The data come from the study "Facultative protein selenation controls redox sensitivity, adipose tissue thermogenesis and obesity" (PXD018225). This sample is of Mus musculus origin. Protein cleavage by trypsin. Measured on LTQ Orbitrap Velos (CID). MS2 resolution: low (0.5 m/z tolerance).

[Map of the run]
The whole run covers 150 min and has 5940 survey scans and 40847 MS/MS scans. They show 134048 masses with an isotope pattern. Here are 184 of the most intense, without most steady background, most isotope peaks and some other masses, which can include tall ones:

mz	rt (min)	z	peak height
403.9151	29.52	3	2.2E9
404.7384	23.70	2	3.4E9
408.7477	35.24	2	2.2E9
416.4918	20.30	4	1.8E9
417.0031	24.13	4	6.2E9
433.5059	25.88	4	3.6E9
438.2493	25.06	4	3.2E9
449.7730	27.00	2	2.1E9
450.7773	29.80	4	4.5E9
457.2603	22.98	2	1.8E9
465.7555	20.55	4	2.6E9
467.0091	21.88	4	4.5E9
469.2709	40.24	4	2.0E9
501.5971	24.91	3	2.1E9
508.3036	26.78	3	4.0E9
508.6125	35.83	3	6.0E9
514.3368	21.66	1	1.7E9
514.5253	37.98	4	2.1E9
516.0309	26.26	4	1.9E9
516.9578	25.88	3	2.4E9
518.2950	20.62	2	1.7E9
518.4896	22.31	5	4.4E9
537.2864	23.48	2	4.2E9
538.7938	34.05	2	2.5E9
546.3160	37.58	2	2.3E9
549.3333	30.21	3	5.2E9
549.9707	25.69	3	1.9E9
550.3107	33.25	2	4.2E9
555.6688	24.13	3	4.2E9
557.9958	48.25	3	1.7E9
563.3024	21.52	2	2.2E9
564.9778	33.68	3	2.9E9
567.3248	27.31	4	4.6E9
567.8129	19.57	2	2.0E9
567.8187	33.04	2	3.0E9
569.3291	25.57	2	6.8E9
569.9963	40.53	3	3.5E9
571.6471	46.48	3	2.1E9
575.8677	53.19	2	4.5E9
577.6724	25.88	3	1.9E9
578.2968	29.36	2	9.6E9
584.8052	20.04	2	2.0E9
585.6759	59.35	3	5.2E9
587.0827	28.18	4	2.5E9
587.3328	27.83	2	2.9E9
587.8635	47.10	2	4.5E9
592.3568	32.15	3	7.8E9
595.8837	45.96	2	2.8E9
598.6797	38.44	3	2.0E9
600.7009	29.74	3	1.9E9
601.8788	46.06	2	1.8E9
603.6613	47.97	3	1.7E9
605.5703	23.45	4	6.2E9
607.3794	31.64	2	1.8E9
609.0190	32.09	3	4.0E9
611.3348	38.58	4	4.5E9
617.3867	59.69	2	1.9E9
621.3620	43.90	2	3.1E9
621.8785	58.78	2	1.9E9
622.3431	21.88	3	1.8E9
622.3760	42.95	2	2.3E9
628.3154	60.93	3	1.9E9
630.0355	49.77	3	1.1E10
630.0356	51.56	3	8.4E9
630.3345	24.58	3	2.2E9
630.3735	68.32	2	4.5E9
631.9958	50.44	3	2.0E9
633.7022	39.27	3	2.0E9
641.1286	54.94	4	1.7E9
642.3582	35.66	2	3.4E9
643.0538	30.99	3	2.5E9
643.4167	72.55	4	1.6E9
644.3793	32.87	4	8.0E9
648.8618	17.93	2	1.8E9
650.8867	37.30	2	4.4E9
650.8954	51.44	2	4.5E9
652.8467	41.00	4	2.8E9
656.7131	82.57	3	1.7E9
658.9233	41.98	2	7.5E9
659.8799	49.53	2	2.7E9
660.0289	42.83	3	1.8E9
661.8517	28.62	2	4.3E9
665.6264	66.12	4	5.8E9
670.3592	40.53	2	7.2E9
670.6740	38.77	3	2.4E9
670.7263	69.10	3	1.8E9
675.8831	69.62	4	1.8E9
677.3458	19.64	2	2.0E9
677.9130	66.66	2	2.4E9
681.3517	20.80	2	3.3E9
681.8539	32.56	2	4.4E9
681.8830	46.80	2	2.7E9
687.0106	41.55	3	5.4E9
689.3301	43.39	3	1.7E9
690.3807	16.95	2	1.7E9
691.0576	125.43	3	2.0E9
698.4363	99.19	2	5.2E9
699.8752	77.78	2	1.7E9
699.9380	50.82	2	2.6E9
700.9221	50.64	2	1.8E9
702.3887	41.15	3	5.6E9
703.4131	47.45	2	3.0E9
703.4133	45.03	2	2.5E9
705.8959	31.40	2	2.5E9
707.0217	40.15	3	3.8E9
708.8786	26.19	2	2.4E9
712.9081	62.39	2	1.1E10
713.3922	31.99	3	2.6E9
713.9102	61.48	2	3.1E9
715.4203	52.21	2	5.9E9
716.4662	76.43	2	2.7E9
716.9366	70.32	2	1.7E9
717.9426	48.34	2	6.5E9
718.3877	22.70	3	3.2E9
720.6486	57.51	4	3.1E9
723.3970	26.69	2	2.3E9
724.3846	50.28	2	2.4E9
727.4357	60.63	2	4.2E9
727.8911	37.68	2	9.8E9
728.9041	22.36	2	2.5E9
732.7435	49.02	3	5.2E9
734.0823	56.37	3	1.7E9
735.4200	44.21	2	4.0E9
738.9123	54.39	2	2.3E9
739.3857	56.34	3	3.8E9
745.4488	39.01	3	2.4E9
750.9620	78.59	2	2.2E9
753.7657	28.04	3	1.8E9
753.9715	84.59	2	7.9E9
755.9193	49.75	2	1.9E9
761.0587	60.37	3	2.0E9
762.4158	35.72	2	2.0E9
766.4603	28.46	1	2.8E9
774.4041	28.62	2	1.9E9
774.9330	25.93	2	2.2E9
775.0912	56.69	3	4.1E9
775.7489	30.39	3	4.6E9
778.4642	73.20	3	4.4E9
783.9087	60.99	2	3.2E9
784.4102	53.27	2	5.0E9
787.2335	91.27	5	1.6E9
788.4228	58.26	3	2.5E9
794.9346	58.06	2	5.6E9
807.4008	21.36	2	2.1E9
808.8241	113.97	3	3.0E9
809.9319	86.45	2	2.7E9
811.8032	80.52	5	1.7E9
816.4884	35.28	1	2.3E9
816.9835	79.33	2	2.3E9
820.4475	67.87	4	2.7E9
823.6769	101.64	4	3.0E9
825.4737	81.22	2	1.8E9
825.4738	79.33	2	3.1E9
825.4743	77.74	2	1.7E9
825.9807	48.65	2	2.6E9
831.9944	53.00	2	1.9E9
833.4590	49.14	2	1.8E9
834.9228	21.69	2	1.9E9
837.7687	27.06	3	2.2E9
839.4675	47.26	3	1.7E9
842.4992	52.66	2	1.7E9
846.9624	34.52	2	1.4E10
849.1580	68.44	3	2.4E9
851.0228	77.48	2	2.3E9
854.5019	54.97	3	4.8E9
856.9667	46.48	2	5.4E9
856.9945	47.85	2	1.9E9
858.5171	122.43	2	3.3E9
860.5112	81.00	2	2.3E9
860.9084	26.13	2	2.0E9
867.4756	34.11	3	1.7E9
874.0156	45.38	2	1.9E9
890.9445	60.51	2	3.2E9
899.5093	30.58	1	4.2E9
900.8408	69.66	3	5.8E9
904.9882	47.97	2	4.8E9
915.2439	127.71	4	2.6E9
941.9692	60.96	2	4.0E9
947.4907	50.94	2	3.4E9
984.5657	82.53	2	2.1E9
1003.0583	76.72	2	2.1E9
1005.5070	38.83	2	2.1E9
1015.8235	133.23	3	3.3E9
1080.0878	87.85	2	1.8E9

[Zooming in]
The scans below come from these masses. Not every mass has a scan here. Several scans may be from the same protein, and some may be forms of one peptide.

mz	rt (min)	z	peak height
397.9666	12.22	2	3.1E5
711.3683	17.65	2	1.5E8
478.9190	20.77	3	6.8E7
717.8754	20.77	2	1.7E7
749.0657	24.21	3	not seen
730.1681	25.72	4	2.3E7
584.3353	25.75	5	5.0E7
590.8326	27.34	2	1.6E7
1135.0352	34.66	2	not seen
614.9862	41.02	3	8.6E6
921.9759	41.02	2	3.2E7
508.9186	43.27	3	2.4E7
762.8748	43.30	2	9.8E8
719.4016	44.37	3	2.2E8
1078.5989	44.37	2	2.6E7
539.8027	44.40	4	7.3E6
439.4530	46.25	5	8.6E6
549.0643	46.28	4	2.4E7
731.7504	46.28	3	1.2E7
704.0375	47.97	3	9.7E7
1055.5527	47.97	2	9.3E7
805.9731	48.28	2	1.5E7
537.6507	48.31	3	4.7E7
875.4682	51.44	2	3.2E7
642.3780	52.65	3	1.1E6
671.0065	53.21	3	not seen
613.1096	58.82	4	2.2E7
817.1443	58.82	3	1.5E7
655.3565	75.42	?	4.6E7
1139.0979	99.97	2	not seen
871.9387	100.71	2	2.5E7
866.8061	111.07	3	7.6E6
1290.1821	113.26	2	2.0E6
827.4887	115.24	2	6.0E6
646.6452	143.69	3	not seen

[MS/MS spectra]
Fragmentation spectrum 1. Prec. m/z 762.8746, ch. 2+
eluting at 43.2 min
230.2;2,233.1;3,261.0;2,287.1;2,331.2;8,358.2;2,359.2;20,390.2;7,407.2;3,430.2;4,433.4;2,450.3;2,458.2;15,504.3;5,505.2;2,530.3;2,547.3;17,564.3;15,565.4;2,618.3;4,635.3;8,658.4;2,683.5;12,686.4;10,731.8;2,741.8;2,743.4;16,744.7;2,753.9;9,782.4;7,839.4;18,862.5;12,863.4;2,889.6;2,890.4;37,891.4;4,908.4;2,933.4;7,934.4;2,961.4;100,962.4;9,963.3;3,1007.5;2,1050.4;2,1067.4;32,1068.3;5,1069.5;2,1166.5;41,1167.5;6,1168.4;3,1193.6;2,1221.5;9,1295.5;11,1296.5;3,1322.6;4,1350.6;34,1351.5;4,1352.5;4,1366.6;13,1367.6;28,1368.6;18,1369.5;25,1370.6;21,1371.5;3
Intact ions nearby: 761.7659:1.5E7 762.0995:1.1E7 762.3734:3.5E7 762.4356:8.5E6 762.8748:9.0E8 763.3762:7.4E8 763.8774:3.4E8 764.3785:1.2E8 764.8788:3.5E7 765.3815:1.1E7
Ranked matches:
1. (tmt)-EVC(nem)GFAPYER - 0.99
Assignments: b6 = 961.4; y9 = 1166.5; b5 = 890.4; b9 = 1350.6; y8 = 1067.4; b1 = 359.2; y7 = 839.4; y4-NH3 = 547.3; b4 = 743.4; y4 = 564.3; b2 = 458.2; a5 = 862.5; b3 = 686.4; b6 M+1 = 962.4; precursor-H2O(2+) = 753.9; b8 = 1221.5; y5 = 635.3; a1 = 331.2; a6 = 933.4; y6 = 782.4; y9 M+1 = 1167.5; y8 M+1 = 1068.3; a2 = 430.2; y5-NH3 = 618.3; b5 M+1 = 891.4; a9 = 1322.6; b9 M+1 = 1351.5; a3 = 658.4; y4 M+1 = 565.4; a8 = 1193.6; y3-NH3 = 450.3

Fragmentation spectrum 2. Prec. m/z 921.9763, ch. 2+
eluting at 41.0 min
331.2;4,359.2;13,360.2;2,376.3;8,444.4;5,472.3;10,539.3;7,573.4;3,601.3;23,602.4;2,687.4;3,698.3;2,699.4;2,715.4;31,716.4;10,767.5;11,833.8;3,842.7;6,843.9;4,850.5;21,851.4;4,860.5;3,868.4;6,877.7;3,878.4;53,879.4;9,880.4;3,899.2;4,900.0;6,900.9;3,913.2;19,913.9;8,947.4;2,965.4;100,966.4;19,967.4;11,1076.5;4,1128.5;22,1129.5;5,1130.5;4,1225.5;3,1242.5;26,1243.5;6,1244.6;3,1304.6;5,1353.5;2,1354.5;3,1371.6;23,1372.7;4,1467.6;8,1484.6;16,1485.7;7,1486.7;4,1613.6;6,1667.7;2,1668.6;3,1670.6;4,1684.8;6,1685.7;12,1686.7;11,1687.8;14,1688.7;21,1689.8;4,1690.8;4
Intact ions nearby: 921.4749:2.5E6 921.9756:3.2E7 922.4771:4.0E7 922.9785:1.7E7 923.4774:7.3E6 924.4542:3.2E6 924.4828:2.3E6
Ranked matches:
1. (tmt)-EIENYPTC(nem)YK(tmt) - 0.99
Assignments: y5 = 965.4; b5 = 878.4; b4 = 715.4; y7 = 1242.5; b3 = 601.3; y8 = 1371.6; y6 = 1128.5; y4-H2O or a5 = 850.5; precursor-H2O(2+) = 913.2; y5 M+1 = 966.4; y9 = 1484.6; b1 = 359.2; y3 = 767.5; b2 = 472.3; b4 M+1 = 716.4; b5 M+1 = 879.4; y1 = 376.3; b9 = 1467.6; y9 M+1 = 1485.7; y2 = 539.3; y4 = 868.4; y7 M+1 = 1243.5; b8 = 1304.6; y6 M+1 = 1129.5; a2 = 444.4; y8 M+1 = 1372.7; a1 = 331.2; b7 = 1076.5; y7-NH3 = 1225.5; a4 = 687.4; b5-H2O = 860.5; y8-NH3 = 1354.5; a3 = 573.4; b4-NH3 = 698.3; y5-H2O = 947.4; b1 M+1 = 360.2; b3 M+1 = 602.4

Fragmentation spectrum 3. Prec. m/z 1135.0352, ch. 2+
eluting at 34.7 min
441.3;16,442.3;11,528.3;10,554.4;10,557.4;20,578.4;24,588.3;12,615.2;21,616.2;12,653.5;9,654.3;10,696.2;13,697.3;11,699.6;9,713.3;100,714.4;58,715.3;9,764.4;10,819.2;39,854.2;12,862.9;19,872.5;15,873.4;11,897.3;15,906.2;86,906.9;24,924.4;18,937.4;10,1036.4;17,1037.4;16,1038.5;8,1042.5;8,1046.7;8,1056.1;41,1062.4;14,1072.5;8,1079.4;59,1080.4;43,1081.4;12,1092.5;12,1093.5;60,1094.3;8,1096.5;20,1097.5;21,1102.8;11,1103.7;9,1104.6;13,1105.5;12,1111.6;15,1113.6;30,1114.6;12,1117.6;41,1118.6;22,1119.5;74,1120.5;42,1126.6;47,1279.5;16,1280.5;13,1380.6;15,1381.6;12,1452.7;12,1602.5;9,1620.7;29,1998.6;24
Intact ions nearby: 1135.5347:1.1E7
Ranked matches:
1. (ac)-SISESSPAATSLPNGDC(nem)GRPR - 0.90
Assignments: y5 = 713.3; y17(2+) = 906.2; y9-NH3 = 1079.4; y5 M+1 = 714.4; y9-NH3 M+1 = 1080.4; y15(2+) = 819.2; b6-H2O = 615.2; y9 = 1096.5; b4-H2O = 441.3; y11-NH3 = 1279.5; b9 = 872.5; y12-NH3 = 1380.6; y11-NH3 M+1 = 1280.5; y5-NH3 = 696.2; y12-NH3 M+1 = 1381.6; b5-H2O = 528.3; y12(2+) = 699.6; b11-H2O = 1042.5

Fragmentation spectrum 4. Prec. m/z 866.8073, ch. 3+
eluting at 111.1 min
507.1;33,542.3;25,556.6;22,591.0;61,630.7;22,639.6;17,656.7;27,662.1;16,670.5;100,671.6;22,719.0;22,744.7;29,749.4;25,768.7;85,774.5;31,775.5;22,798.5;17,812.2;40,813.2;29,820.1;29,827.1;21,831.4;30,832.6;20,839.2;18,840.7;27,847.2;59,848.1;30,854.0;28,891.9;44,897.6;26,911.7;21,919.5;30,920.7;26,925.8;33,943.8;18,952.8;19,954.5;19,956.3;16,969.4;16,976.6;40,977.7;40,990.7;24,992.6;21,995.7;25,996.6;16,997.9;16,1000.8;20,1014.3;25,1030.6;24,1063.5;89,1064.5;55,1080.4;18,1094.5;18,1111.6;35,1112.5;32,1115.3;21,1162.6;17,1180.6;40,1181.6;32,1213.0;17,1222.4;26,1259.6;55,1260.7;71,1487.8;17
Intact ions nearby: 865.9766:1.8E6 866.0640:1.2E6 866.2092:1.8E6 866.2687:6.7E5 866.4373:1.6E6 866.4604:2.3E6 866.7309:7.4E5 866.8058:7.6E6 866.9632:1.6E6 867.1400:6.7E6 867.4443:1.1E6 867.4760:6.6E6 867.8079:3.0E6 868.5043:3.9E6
Ranked matches:
1. (tmt)-ARPEELSVC(nem)PVSGGLSNLLFR - 0.99
Assignments: b9(2+) = 670.5; y10 = 1063.5; b11(2+) = 768.7; y10 M+1 = 1064.5; y12 = 1259.6; b12(2+) = 812.2; y9 = 976.6; b8 = 1111.6; b7(2+) = 507.1; b15(2+) = 925.8; y8 = 919.5; b13-H2O(2+) = 831.4; y13(2+) = 744.7; b13(2+) = 840.7; y6 = 749.4; b10(2+) = 719.0; y12(2+) = 630.7; b8(2+) = 556.6; b8-NH3 = 1094.5; y13 = 1487.8; b20(2+) = 1213.0; y11 = 1162.6; b16(2+) = 969.4

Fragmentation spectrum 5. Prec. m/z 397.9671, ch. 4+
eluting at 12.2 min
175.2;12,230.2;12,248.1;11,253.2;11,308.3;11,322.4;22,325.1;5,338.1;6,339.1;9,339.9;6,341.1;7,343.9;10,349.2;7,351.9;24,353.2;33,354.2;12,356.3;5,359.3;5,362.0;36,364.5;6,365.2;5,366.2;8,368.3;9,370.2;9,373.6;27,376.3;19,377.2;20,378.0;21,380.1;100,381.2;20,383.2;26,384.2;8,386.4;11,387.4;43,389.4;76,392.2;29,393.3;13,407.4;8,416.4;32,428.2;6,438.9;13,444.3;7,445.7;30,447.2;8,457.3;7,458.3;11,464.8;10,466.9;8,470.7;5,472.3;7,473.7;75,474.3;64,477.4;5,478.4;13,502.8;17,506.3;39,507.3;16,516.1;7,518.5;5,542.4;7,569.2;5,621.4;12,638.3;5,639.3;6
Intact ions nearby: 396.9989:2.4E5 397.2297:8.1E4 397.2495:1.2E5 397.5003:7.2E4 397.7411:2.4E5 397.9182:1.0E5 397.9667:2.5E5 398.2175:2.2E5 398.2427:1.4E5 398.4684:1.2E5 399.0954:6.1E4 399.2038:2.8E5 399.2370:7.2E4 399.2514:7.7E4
Ranked matches:
1. (tmt)-YLHDESGLNRR - 0.95
Assignments: b4(2+) = 380.1; y8(2+) = 473.7; b2 = 506.3; y9(3+) = 362.0; y7(2+) = 416.4; y6(2+) = 351.9; b3(2+) = 322.4; b2 M+1 = 507.3; a2 = 478.4; y1 = 175.2; y5(2+) = 308.3; b5(2+) = 444.3; y9(2+) = 542.4; a1 = 365.2

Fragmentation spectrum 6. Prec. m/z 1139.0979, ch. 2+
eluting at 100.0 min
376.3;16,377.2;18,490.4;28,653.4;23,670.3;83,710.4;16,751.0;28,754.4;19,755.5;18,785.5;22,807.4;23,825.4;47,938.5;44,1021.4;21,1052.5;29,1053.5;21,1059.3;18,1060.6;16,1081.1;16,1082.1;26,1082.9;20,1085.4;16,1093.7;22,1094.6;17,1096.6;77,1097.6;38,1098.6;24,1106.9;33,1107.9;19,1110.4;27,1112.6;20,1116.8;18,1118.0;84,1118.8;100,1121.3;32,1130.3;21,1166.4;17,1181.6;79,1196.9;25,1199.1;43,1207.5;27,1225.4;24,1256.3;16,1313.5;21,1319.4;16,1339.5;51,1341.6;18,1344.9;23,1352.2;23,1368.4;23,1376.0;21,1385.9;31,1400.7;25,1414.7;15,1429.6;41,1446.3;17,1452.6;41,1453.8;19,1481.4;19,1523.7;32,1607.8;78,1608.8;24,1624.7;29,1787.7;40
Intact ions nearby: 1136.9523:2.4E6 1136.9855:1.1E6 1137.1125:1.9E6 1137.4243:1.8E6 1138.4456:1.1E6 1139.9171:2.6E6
Ranked matches:
1. (tmt)-FIYTALNEPTIDYGFQR - 0.99
Assignments: y5 = 670.3; b8 = 1181.6; b12 = 1607.8; y9 = 1096.6; y11 = 1339.5; b5 = 825.4; b6 = 938.5; y12 = 1452.6; y15 = 1787.7; y9 M+1 = 1097.6; y13 = 1523.7; y14 = 1624.7; b7 = 1052.5; b2 = 490.4; y10-H2O = 1207.5; b12 M+1 = 1608.8; y10 = 1225.4; b3 = 653.4; b5-H2O = 807.4; precursor-H2O(2+) = 1130.3; b7 M+1 = 1053.5; b4 = 754.4; y12 M+1 = 1453.8; b1 = 377.2

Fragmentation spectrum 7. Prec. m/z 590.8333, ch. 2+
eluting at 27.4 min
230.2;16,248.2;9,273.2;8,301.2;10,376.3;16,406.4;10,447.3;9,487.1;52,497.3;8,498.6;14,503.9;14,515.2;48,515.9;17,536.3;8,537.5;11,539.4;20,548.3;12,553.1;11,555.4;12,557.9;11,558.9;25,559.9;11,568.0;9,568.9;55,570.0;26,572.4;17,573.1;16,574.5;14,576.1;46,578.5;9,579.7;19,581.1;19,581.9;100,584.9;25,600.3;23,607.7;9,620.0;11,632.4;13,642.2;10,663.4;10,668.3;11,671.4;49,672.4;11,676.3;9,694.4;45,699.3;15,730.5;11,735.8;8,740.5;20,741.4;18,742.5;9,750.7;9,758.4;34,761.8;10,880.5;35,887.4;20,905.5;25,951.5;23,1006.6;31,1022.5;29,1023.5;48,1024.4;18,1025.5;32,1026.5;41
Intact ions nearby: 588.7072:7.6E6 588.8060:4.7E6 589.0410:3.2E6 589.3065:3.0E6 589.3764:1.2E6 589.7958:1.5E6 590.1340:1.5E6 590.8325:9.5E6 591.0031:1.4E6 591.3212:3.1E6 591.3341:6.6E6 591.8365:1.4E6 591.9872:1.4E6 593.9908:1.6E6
Ranked matches:
1. (tmt)-AGELASFTR - 0.99
Assignments: precursor-H2O(2+) = 581.9; b3 = 487.1; b5 = 671.4; y6 = 694.4; y8 = 880.5; b6 = 758.4; b8 = 1006.6; b7 = 905.5; b4 = 600.3; b6-H2O = 740.5; b7-H2O = 887.4; b5 M+1 = 672.4; b1 = 301.2; a1 = 273.2

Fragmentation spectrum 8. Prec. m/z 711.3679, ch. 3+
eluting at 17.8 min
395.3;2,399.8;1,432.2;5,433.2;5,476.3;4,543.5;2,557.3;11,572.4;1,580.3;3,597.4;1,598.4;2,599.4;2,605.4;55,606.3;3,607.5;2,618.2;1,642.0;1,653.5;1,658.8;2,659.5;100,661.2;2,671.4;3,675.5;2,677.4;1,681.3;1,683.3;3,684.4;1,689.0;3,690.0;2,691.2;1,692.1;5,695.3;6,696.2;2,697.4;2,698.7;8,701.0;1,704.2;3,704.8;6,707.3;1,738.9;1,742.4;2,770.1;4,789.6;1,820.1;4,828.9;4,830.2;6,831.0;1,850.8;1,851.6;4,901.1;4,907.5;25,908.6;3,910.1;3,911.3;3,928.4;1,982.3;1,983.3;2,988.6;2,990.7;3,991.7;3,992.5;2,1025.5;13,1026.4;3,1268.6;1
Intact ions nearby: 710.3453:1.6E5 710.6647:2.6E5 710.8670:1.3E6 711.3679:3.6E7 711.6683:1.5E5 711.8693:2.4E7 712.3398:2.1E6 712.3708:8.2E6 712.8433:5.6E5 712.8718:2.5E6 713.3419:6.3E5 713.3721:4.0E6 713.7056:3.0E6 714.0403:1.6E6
Ranked matches: unknown

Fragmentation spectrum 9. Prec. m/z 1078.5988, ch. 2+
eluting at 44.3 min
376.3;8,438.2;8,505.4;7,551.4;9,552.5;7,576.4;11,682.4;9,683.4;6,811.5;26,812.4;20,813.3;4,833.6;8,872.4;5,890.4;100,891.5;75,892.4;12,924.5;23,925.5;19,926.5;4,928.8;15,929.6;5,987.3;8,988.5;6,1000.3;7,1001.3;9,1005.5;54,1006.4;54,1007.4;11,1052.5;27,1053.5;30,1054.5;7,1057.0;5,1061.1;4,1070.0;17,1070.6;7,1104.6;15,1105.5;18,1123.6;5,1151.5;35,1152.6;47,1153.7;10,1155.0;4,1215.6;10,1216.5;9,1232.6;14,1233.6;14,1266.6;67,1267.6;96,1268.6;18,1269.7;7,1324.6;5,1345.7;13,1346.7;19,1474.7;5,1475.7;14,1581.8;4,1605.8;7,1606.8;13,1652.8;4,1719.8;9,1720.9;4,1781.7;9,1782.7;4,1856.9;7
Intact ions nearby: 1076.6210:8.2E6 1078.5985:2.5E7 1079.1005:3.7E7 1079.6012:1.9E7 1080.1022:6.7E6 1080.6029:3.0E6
Ranked matches:
1. (tmt)-AHLMEIQVN(deam)GGTVAEK(tmt) - 0.99
Assignments: y7 = 890.4; b9 = 1266.6; y8 = 1005.5; b8 = 1151.5; b7 = 1052.5; b5 = 811.5; b6 = 924.5; y9 = 1104.6; y15(2+) = 928.8; y10 = 1232.6; y11 = 1345.7; y3 = 576.4; y10-NH3 = 1215.6; b4 = 682.4; b3 = 551.4; y10-NH3 M+1 = 1216.5; y1 = 376.3; b2 = 438.2; y6 = 833.6; y13 = 1605.8; y2 = 505.4; y12 = 1474.7; a8 = 1123.6; y7-H2O = 872.4

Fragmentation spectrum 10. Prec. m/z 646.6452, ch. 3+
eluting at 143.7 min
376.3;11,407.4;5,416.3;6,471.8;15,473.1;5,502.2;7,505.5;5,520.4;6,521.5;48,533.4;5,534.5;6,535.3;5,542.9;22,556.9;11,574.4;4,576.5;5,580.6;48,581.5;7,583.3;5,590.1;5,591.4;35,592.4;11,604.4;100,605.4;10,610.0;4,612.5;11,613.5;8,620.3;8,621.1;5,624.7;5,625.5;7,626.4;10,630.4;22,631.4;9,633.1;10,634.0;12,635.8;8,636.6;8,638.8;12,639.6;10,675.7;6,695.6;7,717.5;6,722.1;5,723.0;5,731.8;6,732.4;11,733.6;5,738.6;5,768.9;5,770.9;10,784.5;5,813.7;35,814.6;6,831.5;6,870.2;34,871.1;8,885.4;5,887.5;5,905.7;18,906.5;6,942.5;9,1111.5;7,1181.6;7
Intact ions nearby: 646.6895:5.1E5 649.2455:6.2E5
Ranked matches: no peptide assigned

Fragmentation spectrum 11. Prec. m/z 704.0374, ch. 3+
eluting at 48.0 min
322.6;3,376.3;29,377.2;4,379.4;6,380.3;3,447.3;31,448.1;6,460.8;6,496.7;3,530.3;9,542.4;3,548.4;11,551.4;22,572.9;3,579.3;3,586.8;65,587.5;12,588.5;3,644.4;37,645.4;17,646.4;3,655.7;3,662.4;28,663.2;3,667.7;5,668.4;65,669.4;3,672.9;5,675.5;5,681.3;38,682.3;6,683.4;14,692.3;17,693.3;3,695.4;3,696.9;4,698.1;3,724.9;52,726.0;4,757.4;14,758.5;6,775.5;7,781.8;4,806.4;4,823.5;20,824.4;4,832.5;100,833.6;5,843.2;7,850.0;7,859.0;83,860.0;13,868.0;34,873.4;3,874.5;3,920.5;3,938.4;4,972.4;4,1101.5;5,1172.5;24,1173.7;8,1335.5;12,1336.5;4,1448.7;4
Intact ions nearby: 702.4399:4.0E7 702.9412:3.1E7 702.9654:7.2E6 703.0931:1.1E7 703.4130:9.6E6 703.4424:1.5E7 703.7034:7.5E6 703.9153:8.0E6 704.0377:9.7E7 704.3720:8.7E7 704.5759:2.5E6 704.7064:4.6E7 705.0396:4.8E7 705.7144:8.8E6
Ranked matches:
1. (tmt)-TAC(nem)NVEEAYINTAK(tmt) - 0.99
Assignments: b12(2+) = 832.5; b13-H2O(2+) = 859.0; b8(2+) = 586.8; b9(2+) = 668.4; b10(2+) = 724.9; y4-H2O = 644.4; b13(2+) = 868.0; y2 = 447.3; y1 = 376.3; y4 = 662.4; b8 = 1172.5; b7(2+) = 551.4; b12-H2O(2+) = 823.5; y5-H2O = 757.4; b9 = 1335.5; y3 = 548.4; y3-H2O = 530.3; y5 = 775.5; b7 = 1101.5; b9 M+1 = 1336.5; b11(2+) = 781.8; b10 = 1448.7; y1 M+1 = 377.2; b6 = 972.4; y4 M+1 = 663.2; y6-H2O = 920.5; b7-H2O(2+) = 542.4

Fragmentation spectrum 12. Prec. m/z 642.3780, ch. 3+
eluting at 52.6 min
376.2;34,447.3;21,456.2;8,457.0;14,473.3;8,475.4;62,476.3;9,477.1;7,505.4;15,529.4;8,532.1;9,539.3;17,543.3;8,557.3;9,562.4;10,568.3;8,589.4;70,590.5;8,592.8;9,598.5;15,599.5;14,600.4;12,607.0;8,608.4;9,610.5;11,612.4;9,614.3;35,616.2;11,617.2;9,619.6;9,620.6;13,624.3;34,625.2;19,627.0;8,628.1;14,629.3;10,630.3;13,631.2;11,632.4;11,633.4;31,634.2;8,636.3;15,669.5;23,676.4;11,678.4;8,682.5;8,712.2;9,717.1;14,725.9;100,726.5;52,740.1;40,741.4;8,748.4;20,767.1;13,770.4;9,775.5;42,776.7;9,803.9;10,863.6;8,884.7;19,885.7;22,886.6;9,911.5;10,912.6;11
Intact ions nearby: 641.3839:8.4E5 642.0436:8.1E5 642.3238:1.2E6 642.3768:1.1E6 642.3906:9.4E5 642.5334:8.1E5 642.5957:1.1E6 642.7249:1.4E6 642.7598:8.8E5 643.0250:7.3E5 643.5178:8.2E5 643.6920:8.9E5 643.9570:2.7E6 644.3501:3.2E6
Ranked matches:
1. (tmt)-K(tmt)GGFTLDWDAK(tmt) - 0.98
Assignments: b7(2+) = 589.4; b5(2+) = 475.4; b10(2+) = 775.5; b9(2+) = 740.1; y1 = 376.2; y2 = 447.3; y4 = 748.4; y7(2+) = 539.3; y3 = 562.4; b6(2+) = 532.1; y5 = 863.6; b8(2+) = 682.5

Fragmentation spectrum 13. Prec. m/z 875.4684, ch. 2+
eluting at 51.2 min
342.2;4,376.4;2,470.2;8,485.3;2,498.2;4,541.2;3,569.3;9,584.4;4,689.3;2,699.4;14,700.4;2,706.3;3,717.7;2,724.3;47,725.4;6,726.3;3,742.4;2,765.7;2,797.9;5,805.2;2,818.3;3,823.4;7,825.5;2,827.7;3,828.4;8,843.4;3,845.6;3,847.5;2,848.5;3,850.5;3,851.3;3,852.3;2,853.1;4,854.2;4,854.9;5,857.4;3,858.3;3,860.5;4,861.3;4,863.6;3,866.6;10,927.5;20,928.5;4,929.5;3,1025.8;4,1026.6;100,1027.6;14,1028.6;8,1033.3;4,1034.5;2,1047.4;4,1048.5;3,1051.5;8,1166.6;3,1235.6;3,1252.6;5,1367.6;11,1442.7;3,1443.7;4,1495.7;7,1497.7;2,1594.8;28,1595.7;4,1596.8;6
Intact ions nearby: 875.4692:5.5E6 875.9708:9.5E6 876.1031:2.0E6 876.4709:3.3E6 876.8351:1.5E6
Ranked matches:
1. (tmt)-VGVVDEVVPEDQVH - 0.99
Assignments: b8 = 1026.6; y6 = 724.3; b13 = 1594.8; b7 = 927.5; b5 = 699.4; b8 M+1 = 1027.6; b11 = 1367.6; precursor-H2O(2+) = 866.6; y9 = 1051.5; b6 = 828.4; b12 = 1495.7; y7 = 823.4; y6 M+1 = 725.4; b10 = 1252.6; b7 M+1 = 928.5; b4 = 584.4; y4 = 498.2; b13 M+1 = 1595.7; y6-H2O = 706.3; y10 = 1166.6; b3 = 485.3; b5 M+1 = 700.4

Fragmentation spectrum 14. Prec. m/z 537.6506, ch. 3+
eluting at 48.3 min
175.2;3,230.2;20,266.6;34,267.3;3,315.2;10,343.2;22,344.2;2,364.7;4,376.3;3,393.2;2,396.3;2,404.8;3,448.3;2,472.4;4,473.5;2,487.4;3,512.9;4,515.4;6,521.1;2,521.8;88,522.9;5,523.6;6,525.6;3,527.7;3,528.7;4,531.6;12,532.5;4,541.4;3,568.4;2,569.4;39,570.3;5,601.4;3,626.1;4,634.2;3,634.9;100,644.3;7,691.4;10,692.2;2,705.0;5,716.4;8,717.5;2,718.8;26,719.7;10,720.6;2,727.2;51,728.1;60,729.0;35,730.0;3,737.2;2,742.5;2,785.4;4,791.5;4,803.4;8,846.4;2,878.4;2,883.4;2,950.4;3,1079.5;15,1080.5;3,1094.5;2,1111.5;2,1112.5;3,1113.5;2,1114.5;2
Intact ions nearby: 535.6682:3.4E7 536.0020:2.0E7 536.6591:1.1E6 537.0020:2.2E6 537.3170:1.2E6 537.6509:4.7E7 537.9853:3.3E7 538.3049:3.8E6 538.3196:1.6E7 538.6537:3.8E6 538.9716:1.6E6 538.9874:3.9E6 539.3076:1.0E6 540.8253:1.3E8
Ranked matches:
1. (tmt)-LPEFSFEK(tmt)R - 0.99
Assignments: y8(2+) = 634.9; y6(2+) = 521.8; b3 = 569.4; y2(2+) = 266.6; b8(2+) = 718.8; b1 = 343.2; b7 = 1079.5; a1 = 315.2; b5 = 803.4; b4 = 716.4; b3 M+1 = 570.3; b5-H2O = 785.4; y1 = 175.2; a3 = 541.4; y4(2+) = 404.8; b7 M+1 = 1080.5; b6 = 950.4; b5-H2O(2+) = 393.2; b4 M+1 = 717.5; y5(2+) = 448.3

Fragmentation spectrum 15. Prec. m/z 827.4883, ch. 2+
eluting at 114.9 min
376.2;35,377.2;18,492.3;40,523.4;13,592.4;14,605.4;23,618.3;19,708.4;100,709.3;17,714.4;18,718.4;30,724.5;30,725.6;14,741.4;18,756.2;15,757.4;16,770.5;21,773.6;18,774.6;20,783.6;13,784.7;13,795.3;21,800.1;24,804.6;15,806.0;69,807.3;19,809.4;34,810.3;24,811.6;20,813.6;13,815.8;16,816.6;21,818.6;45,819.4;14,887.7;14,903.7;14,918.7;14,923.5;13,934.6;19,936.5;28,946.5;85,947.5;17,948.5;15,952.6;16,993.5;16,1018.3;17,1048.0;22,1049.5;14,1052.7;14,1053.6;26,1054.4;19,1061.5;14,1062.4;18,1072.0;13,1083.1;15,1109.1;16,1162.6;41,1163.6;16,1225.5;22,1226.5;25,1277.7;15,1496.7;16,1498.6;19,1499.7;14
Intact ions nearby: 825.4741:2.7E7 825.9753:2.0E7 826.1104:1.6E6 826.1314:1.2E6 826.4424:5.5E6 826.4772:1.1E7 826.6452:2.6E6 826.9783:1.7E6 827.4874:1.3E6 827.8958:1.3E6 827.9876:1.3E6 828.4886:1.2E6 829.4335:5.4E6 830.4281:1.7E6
Ranked matches:
1. (tmt)-FDLLLDGQFK(tmt) - 0.99
Assignments: y4 = 708.4; b6 = 946.5; precursor-H2O(2+) = 818.6; y8 = 1162.6; b2 = 492.3; y1 = 376.2; b4 = 718.4; y6 = 936.5; b3 = 605.4; b1 = 377.2; y4 M+1 = 709.3; b6 M+1 = 947.5; y8 M+1 = 1163.6; y9 = 1277.7; y7 = 1049.5; y2 = 523.4

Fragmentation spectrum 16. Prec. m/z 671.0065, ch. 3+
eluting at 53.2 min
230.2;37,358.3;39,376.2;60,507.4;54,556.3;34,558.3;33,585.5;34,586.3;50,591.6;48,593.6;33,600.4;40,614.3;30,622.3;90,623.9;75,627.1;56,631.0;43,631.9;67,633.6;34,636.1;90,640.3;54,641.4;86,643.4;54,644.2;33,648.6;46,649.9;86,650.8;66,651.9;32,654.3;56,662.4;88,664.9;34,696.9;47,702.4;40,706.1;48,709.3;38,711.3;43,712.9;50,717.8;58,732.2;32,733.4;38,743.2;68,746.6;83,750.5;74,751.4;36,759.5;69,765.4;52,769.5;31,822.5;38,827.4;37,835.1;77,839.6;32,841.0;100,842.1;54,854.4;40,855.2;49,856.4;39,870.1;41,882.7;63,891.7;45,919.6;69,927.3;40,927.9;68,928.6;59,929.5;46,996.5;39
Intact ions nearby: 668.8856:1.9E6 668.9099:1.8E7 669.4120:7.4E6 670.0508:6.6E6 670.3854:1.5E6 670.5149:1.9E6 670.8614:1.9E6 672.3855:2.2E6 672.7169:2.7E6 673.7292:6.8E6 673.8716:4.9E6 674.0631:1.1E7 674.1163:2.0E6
Ranked matches: unassigned

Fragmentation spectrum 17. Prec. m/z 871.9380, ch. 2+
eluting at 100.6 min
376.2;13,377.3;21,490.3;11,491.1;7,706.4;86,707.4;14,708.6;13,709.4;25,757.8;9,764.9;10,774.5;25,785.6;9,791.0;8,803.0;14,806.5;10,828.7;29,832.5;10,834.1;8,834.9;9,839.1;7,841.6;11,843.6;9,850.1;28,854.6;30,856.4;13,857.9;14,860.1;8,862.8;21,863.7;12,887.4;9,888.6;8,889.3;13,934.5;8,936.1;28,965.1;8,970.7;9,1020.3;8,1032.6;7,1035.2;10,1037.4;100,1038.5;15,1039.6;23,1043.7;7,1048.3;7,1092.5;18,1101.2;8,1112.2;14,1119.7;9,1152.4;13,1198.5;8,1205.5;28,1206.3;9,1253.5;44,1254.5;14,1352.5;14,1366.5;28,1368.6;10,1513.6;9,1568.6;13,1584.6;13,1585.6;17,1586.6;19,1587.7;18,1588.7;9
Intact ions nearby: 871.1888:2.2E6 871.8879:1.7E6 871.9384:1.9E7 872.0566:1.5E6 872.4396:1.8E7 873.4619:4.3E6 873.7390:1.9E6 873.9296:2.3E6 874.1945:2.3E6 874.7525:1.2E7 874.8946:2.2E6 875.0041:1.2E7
Ranked matches:
1. (tmt)-FITDC(nem)TGLFSER - 0.99
Assignments: y8 = 1037.4; b4 = 706.4; y10 = 1253.5; y11 = 1366.5; b8 = 1205.5; b1 = 377.3; precursor-H2O(2+) = 862.8; b7 = 1092.5; y8 M+1 = 1038.5; y10 M+1 = 1254.5; b9 = 1352.5; b4 M+1 = 707.4; y9 = 1152.4; b11 = 1568.6; b2 = 490.3; b5 = 934.5

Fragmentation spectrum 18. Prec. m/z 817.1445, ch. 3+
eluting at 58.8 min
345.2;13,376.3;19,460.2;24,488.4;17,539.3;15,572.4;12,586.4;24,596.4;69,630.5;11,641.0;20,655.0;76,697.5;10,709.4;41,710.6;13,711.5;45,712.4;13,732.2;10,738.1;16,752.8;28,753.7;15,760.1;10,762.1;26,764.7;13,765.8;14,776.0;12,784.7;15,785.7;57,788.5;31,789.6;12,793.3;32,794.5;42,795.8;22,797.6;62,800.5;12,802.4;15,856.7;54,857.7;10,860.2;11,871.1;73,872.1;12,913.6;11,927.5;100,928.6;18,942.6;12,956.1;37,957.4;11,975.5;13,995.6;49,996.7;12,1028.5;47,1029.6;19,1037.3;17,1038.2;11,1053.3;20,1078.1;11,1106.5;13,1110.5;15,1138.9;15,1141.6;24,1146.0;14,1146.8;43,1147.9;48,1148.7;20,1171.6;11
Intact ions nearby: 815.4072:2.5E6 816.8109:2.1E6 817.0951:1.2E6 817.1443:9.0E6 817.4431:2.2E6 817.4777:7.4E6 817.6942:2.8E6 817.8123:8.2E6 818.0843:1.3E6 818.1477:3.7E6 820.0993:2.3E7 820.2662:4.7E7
Ranked matches:
1. (tmt)-DDASK(tmt)PVHLTAFLGYK(tmt) - 0.99
Assignments: y6 = 927.5; b8(2+) = 655.0; b12(2+) = 871.1; y3 = 596.4; b11(2+) = 797.6; y5 = 856.7; y14(2+) = 995.6; y7 = 1028.5; b9(2+) = 711.5; y4 = 709.4; b14(2+) = 956.1; b11-H2O(2+) = 788.5; b10(2+) = 762.1; y8 = 1141.6; b7(2+) = 586.4; b2 = 460.2; y15(2+) = 1053.3; y1 = 376.3; y7 M+1 = 1029.6; y6 M+1 = 928.6; b5(2+) = 488.4; y11(2+) = 738.1; y2 = 539.3; y4 M+1 = 710.6; b1 = 345.2; b5 = 975.5; b7 = 1171.6; y5 M+1 = 857.7

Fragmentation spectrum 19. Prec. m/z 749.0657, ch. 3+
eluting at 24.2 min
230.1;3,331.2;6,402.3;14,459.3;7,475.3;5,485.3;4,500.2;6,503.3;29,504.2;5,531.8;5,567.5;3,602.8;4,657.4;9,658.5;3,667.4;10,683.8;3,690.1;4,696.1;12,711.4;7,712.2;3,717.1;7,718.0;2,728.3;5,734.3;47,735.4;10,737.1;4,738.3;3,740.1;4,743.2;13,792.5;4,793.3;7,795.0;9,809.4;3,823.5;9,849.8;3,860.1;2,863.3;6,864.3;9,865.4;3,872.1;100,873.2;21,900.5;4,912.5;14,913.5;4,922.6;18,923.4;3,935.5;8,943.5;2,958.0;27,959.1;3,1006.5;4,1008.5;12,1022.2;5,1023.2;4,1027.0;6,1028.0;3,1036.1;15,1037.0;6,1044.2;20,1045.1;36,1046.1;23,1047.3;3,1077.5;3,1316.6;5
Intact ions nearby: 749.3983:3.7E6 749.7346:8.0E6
Ranked matches:
1. (tmt)-TATPGPGTPAAAAAAGPRPC(nem)R - 0.99
Assignments: y18(2+) = 872.1; b3 = 503.3; y20(2+) = 958.0; y19(2+) = 922.6; b20(2+) = 1036.1; b8 = 912.5; b2 = 402.3; precursor-H2O(3+) = 743.2; y13(2+) = 667.4; b5 = 657.4; y7-NH3 or b18-H2O(2+) = 864.3; y16(2+) = 795.0; y17(2+) = 823.5; y8-NH3 = 935.5; y3 = 500.2; b1 = 331.2; a3 = 475.3; b3 M+1 = 504.2; b3-H2O = 485.3; b8 M+1 = 913.5; y9-NH3 = 1006.5; y6-H2O = 792.5; b5 M+1 = 658.5

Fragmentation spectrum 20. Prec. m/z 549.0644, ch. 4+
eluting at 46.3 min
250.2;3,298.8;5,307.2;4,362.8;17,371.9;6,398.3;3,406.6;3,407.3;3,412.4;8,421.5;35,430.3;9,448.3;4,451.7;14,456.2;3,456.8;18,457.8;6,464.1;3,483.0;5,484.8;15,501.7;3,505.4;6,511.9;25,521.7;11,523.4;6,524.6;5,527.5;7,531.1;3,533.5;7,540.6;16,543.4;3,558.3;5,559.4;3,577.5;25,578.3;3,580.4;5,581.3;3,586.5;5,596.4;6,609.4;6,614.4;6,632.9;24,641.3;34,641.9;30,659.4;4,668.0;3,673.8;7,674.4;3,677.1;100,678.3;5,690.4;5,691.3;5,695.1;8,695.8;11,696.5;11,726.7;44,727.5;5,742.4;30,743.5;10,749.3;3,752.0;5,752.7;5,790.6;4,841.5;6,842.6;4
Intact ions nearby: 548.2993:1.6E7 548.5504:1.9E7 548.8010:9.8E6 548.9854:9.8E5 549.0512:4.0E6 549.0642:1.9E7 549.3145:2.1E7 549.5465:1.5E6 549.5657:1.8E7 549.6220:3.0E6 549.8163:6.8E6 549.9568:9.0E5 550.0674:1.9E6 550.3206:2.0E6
Ranked matches:
1. (tmt)-LSPSQVAQMPLHLHLHR - 0.99
Assignments: y11(2+) = 677.1; y12(2+) = 726.7; b6(2+) = 421.5; y10(2+) = 641.3; b5 = 742.4; y8(2+) or b8-H2O(2+) = 511.9; y9(2+) or b9-H2O(2+) = 577.5; b7(2+) = 456.8; y12(3+) = 484.8; y11(3+) = 451.7; b5 M+1 = 743.5; b2 = 430.3; b6 = 841.5; b4 = 614.4; b6 M+1 = 842.6

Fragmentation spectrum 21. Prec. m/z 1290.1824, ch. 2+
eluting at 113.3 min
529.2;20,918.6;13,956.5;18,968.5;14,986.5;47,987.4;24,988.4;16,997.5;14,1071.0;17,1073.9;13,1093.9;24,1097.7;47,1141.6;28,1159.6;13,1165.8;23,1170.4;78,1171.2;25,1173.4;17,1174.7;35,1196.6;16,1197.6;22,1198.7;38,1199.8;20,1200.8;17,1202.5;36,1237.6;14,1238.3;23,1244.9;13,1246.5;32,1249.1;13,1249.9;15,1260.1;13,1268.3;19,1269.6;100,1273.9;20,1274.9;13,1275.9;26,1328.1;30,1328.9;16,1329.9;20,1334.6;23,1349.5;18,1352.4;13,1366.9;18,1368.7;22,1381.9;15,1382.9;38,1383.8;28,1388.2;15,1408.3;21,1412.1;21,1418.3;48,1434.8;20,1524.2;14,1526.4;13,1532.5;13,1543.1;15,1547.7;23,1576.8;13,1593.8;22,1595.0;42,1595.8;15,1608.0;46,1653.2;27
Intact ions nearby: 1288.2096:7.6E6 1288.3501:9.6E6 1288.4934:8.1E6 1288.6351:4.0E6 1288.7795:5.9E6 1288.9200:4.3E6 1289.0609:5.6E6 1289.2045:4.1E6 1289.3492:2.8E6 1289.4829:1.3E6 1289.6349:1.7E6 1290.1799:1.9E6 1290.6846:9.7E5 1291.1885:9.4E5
Ranked matches: no confident match

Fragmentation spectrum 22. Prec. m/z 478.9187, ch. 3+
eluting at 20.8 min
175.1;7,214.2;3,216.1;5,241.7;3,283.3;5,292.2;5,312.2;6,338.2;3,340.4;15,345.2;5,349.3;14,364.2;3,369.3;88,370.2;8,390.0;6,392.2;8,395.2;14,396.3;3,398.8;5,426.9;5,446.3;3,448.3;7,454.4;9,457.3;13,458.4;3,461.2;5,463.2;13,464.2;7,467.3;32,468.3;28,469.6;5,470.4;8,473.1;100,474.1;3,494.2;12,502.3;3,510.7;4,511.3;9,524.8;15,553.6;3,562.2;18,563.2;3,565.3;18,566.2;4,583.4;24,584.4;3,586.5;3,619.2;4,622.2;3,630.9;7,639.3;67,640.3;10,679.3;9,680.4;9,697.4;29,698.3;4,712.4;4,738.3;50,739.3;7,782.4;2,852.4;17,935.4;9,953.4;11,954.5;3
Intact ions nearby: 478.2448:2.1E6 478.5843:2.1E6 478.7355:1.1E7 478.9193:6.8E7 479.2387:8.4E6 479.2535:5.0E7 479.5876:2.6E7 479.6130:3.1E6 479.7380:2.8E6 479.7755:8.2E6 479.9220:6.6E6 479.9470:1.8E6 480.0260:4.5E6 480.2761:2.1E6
Ranked matches:
1. (tmt)-DMYVNTIGHR - 0.99
Assignments: precursor-H2O(3+) = 473.1; y3 = 369.3; b3 = 639.3; b4 = 738.3; y6 = 697.4; y5 = 583.4; y5-H2O = 565.3; b8(2+) = 562.2; b5 = 852.4; y6-H2O(2+) = 340.4; b7-H2O(2+) = 524.8; y6(2+) = 349.3; b6 = 953.4; b3 M+1 = 640.3; y6-NH3 = 680.4; y6-H2O = 679.3; y3 M+1 = 370.2; y1 = 175.1; a2 = 448.3; b4 M+1 = 739.3; b9(2+) = 630.9; y2 = 312.2; b1 = 345.2; y7(2+) = 398.8; y5(2+) = 292.2; b5(2+) = 426.9; y6 M+1 = 698.3; y5-H2O M+1 = 566.2; y5 M+1 = 584.4; b6 M+1 = 954.5

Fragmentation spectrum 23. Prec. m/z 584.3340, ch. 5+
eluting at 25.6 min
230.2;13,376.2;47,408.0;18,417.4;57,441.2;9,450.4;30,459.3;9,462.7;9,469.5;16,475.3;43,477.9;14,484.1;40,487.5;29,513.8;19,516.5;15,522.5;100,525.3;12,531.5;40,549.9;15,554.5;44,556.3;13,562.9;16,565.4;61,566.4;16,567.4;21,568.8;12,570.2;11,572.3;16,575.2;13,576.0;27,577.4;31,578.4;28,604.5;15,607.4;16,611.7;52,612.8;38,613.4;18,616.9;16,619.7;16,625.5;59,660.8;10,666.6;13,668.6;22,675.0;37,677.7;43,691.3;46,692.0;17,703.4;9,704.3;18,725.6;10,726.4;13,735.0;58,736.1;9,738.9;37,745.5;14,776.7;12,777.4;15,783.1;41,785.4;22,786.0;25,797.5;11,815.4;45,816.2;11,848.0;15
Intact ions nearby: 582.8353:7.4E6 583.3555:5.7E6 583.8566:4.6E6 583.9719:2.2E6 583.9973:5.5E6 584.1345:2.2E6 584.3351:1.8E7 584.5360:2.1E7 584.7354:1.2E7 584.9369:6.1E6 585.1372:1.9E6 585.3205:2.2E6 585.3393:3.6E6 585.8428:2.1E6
Ranked matches:
1. (tmt)-RSPSRPLPEVTDEYK(tmt)NDVK(tmt) - 0.90
Assignments: b12(3+) = 522.5; b13(3+) = 565.4; b9(2+) = 625.5; y8(2+) = 735.0; b9(3+) = 417.4; y1 = 376.2; b17(3+) = 815.4; y2 = 475.3; b12(2+) = 783.1; b11(3+) = 484.1; y5(2+) = 531.5; b15(3+) = 738.9; b10(2+) = 675.0; b10(3+) = 450.4; y4 = 704.3; b11(2+) = 725.6

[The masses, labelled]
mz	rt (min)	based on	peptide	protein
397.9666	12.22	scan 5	(tmt)-YLHDESGLNRR	Septin2
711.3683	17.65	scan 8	no label	-
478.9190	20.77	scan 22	(tmt)-DMYVNTIGHR	Eci1
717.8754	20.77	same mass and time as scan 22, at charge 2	(tmt)-DMYVNTIGHR	Eci1
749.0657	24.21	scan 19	(tmt)-TATPGPGTPAAAAAAGPRPC(nem)R	Lpgat1
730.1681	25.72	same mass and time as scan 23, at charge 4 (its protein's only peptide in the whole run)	(tmt)-RSPSRPLPEVTDEYK(tmt)NDVK(tmt)	Ssb (rests on one peptide)
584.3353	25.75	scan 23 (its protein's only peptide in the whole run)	(tmt)-RSPSRPLPEVTDEYK(tmt)NDVK(tmt)	Ssb (rests on one peptide)
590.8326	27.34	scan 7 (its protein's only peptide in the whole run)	(tmt)-AGELASFTR	Nagpa (rests on one peptide)
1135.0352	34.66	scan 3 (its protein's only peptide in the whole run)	(ac)-SISESSPAATSLPNGDC(nem)GRPR	Adss2 (rests on one peptide)
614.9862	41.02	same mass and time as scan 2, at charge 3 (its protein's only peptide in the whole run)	(tmt)-EIENYPTC(nem)YK(tmt)	Napg (rests on one peptide)
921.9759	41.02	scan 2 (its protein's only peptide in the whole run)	(tmt)-EIENYPTC(nem)YK(tmt)	Napg (rests on one peptide)
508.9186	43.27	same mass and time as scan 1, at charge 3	(tmt)-EVC(nem)GFAPYER	Rpl36
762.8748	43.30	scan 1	(tmt)-EVC(nem)GFAPYER	Rpl36
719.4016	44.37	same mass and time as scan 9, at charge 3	(tmt)-AHLMEIQVN(deam)GGTVAEK(tmt)	Rpl3
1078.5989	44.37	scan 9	(tmt)-AHLMEIQVN(deam)GGTVAEK(tmt)	Rpl3
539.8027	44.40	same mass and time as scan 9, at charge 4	(tmt)-AHLMEIQVN(deam)GGTVAEK(tmt)	Rpl3
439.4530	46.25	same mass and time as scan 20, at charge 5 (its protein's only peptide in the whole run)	(tmt)-LSPSQVAQMPLHLHLHR	Rpusd3 (rests on one peptide)
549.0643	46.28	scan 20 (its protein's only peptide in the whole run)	(tmt)-LSPSQVAQMPLHLHLHR	Rpusd3 (rests on one peptide)
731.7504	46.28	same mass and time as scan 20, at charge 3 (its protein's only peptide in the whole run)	(tmt)-LSPSQVAQMPLHLHLHR	Rpusd3 (rests on one peptide)
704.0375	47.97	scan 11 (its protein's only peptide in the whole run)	(tmt)-TAC(nem)NVEEAYINTAK(tmt)	Rab2b (rests on one peptide)
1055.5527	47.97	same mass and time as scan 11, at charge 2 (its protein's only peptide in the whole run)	(tmt)-TAC(nem)NVEEAYINTAK(tmt)	Rab2b (rests on one peptide)
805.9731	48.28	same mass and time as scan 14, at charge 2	(tmt)-LPEFSFEK(tmt)R	Lnpk
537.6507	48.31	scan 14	(tmt)-LPEFSFEK(tmt)R	Lnpk
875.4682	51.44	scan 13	(tmt)-VGVVDEVVPEDQVH	Eci1
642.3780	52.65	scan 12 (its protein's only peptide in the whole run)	(tmt)-K(tmt)GGFTLDWDAK(tmt)	Foxred1 (rests on one peptide)
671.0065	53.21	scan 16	no label	-
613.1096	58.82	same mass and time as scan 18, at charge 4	(tmt)-DDASK(tmt)PVHLTAFLGYK(tmt)	Rpl3
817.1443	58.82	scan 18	(tmt)-DDASK(tmt)PVHLTAFLGYK(tmt)	Rpl3
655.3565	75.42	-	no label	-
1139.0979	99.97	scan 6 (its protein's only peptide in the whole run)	(tmt)-FIYTALNEPTIDYGFQR	Ebf2 (or a close relative) (rests on one peptide)
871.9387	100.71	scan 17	(tmt)-FITDC(nem)TGLFSER	Ufl1
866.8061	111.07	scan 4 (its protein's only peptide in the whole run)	(tmt)-ARPEELSVC(nem)PVSGGLSNLLFR	Chkb (rests on one peptide)
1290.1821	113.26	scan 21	no label	-
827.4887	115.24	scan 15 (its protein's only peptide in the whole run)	(tmt)-FDLLLDGQFK(tmt)	Lipt1 (rests on one peptide)
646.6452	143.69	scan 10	no label	-

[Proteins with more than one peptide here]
- Scans 9 and 18: 2 peptides of Large ribosomal subunit protein uL3 (Rpl3, P27659). These scans cover residues 35-50 and 178-193 of its 403 residues.
- Scans 13 and 22: 2 peptides of Enoyl-CoA delta isomerase 1, mitochondrial (Eci1, P42125). These scans cover residues 178-187 and 207-220 of its 289 residues.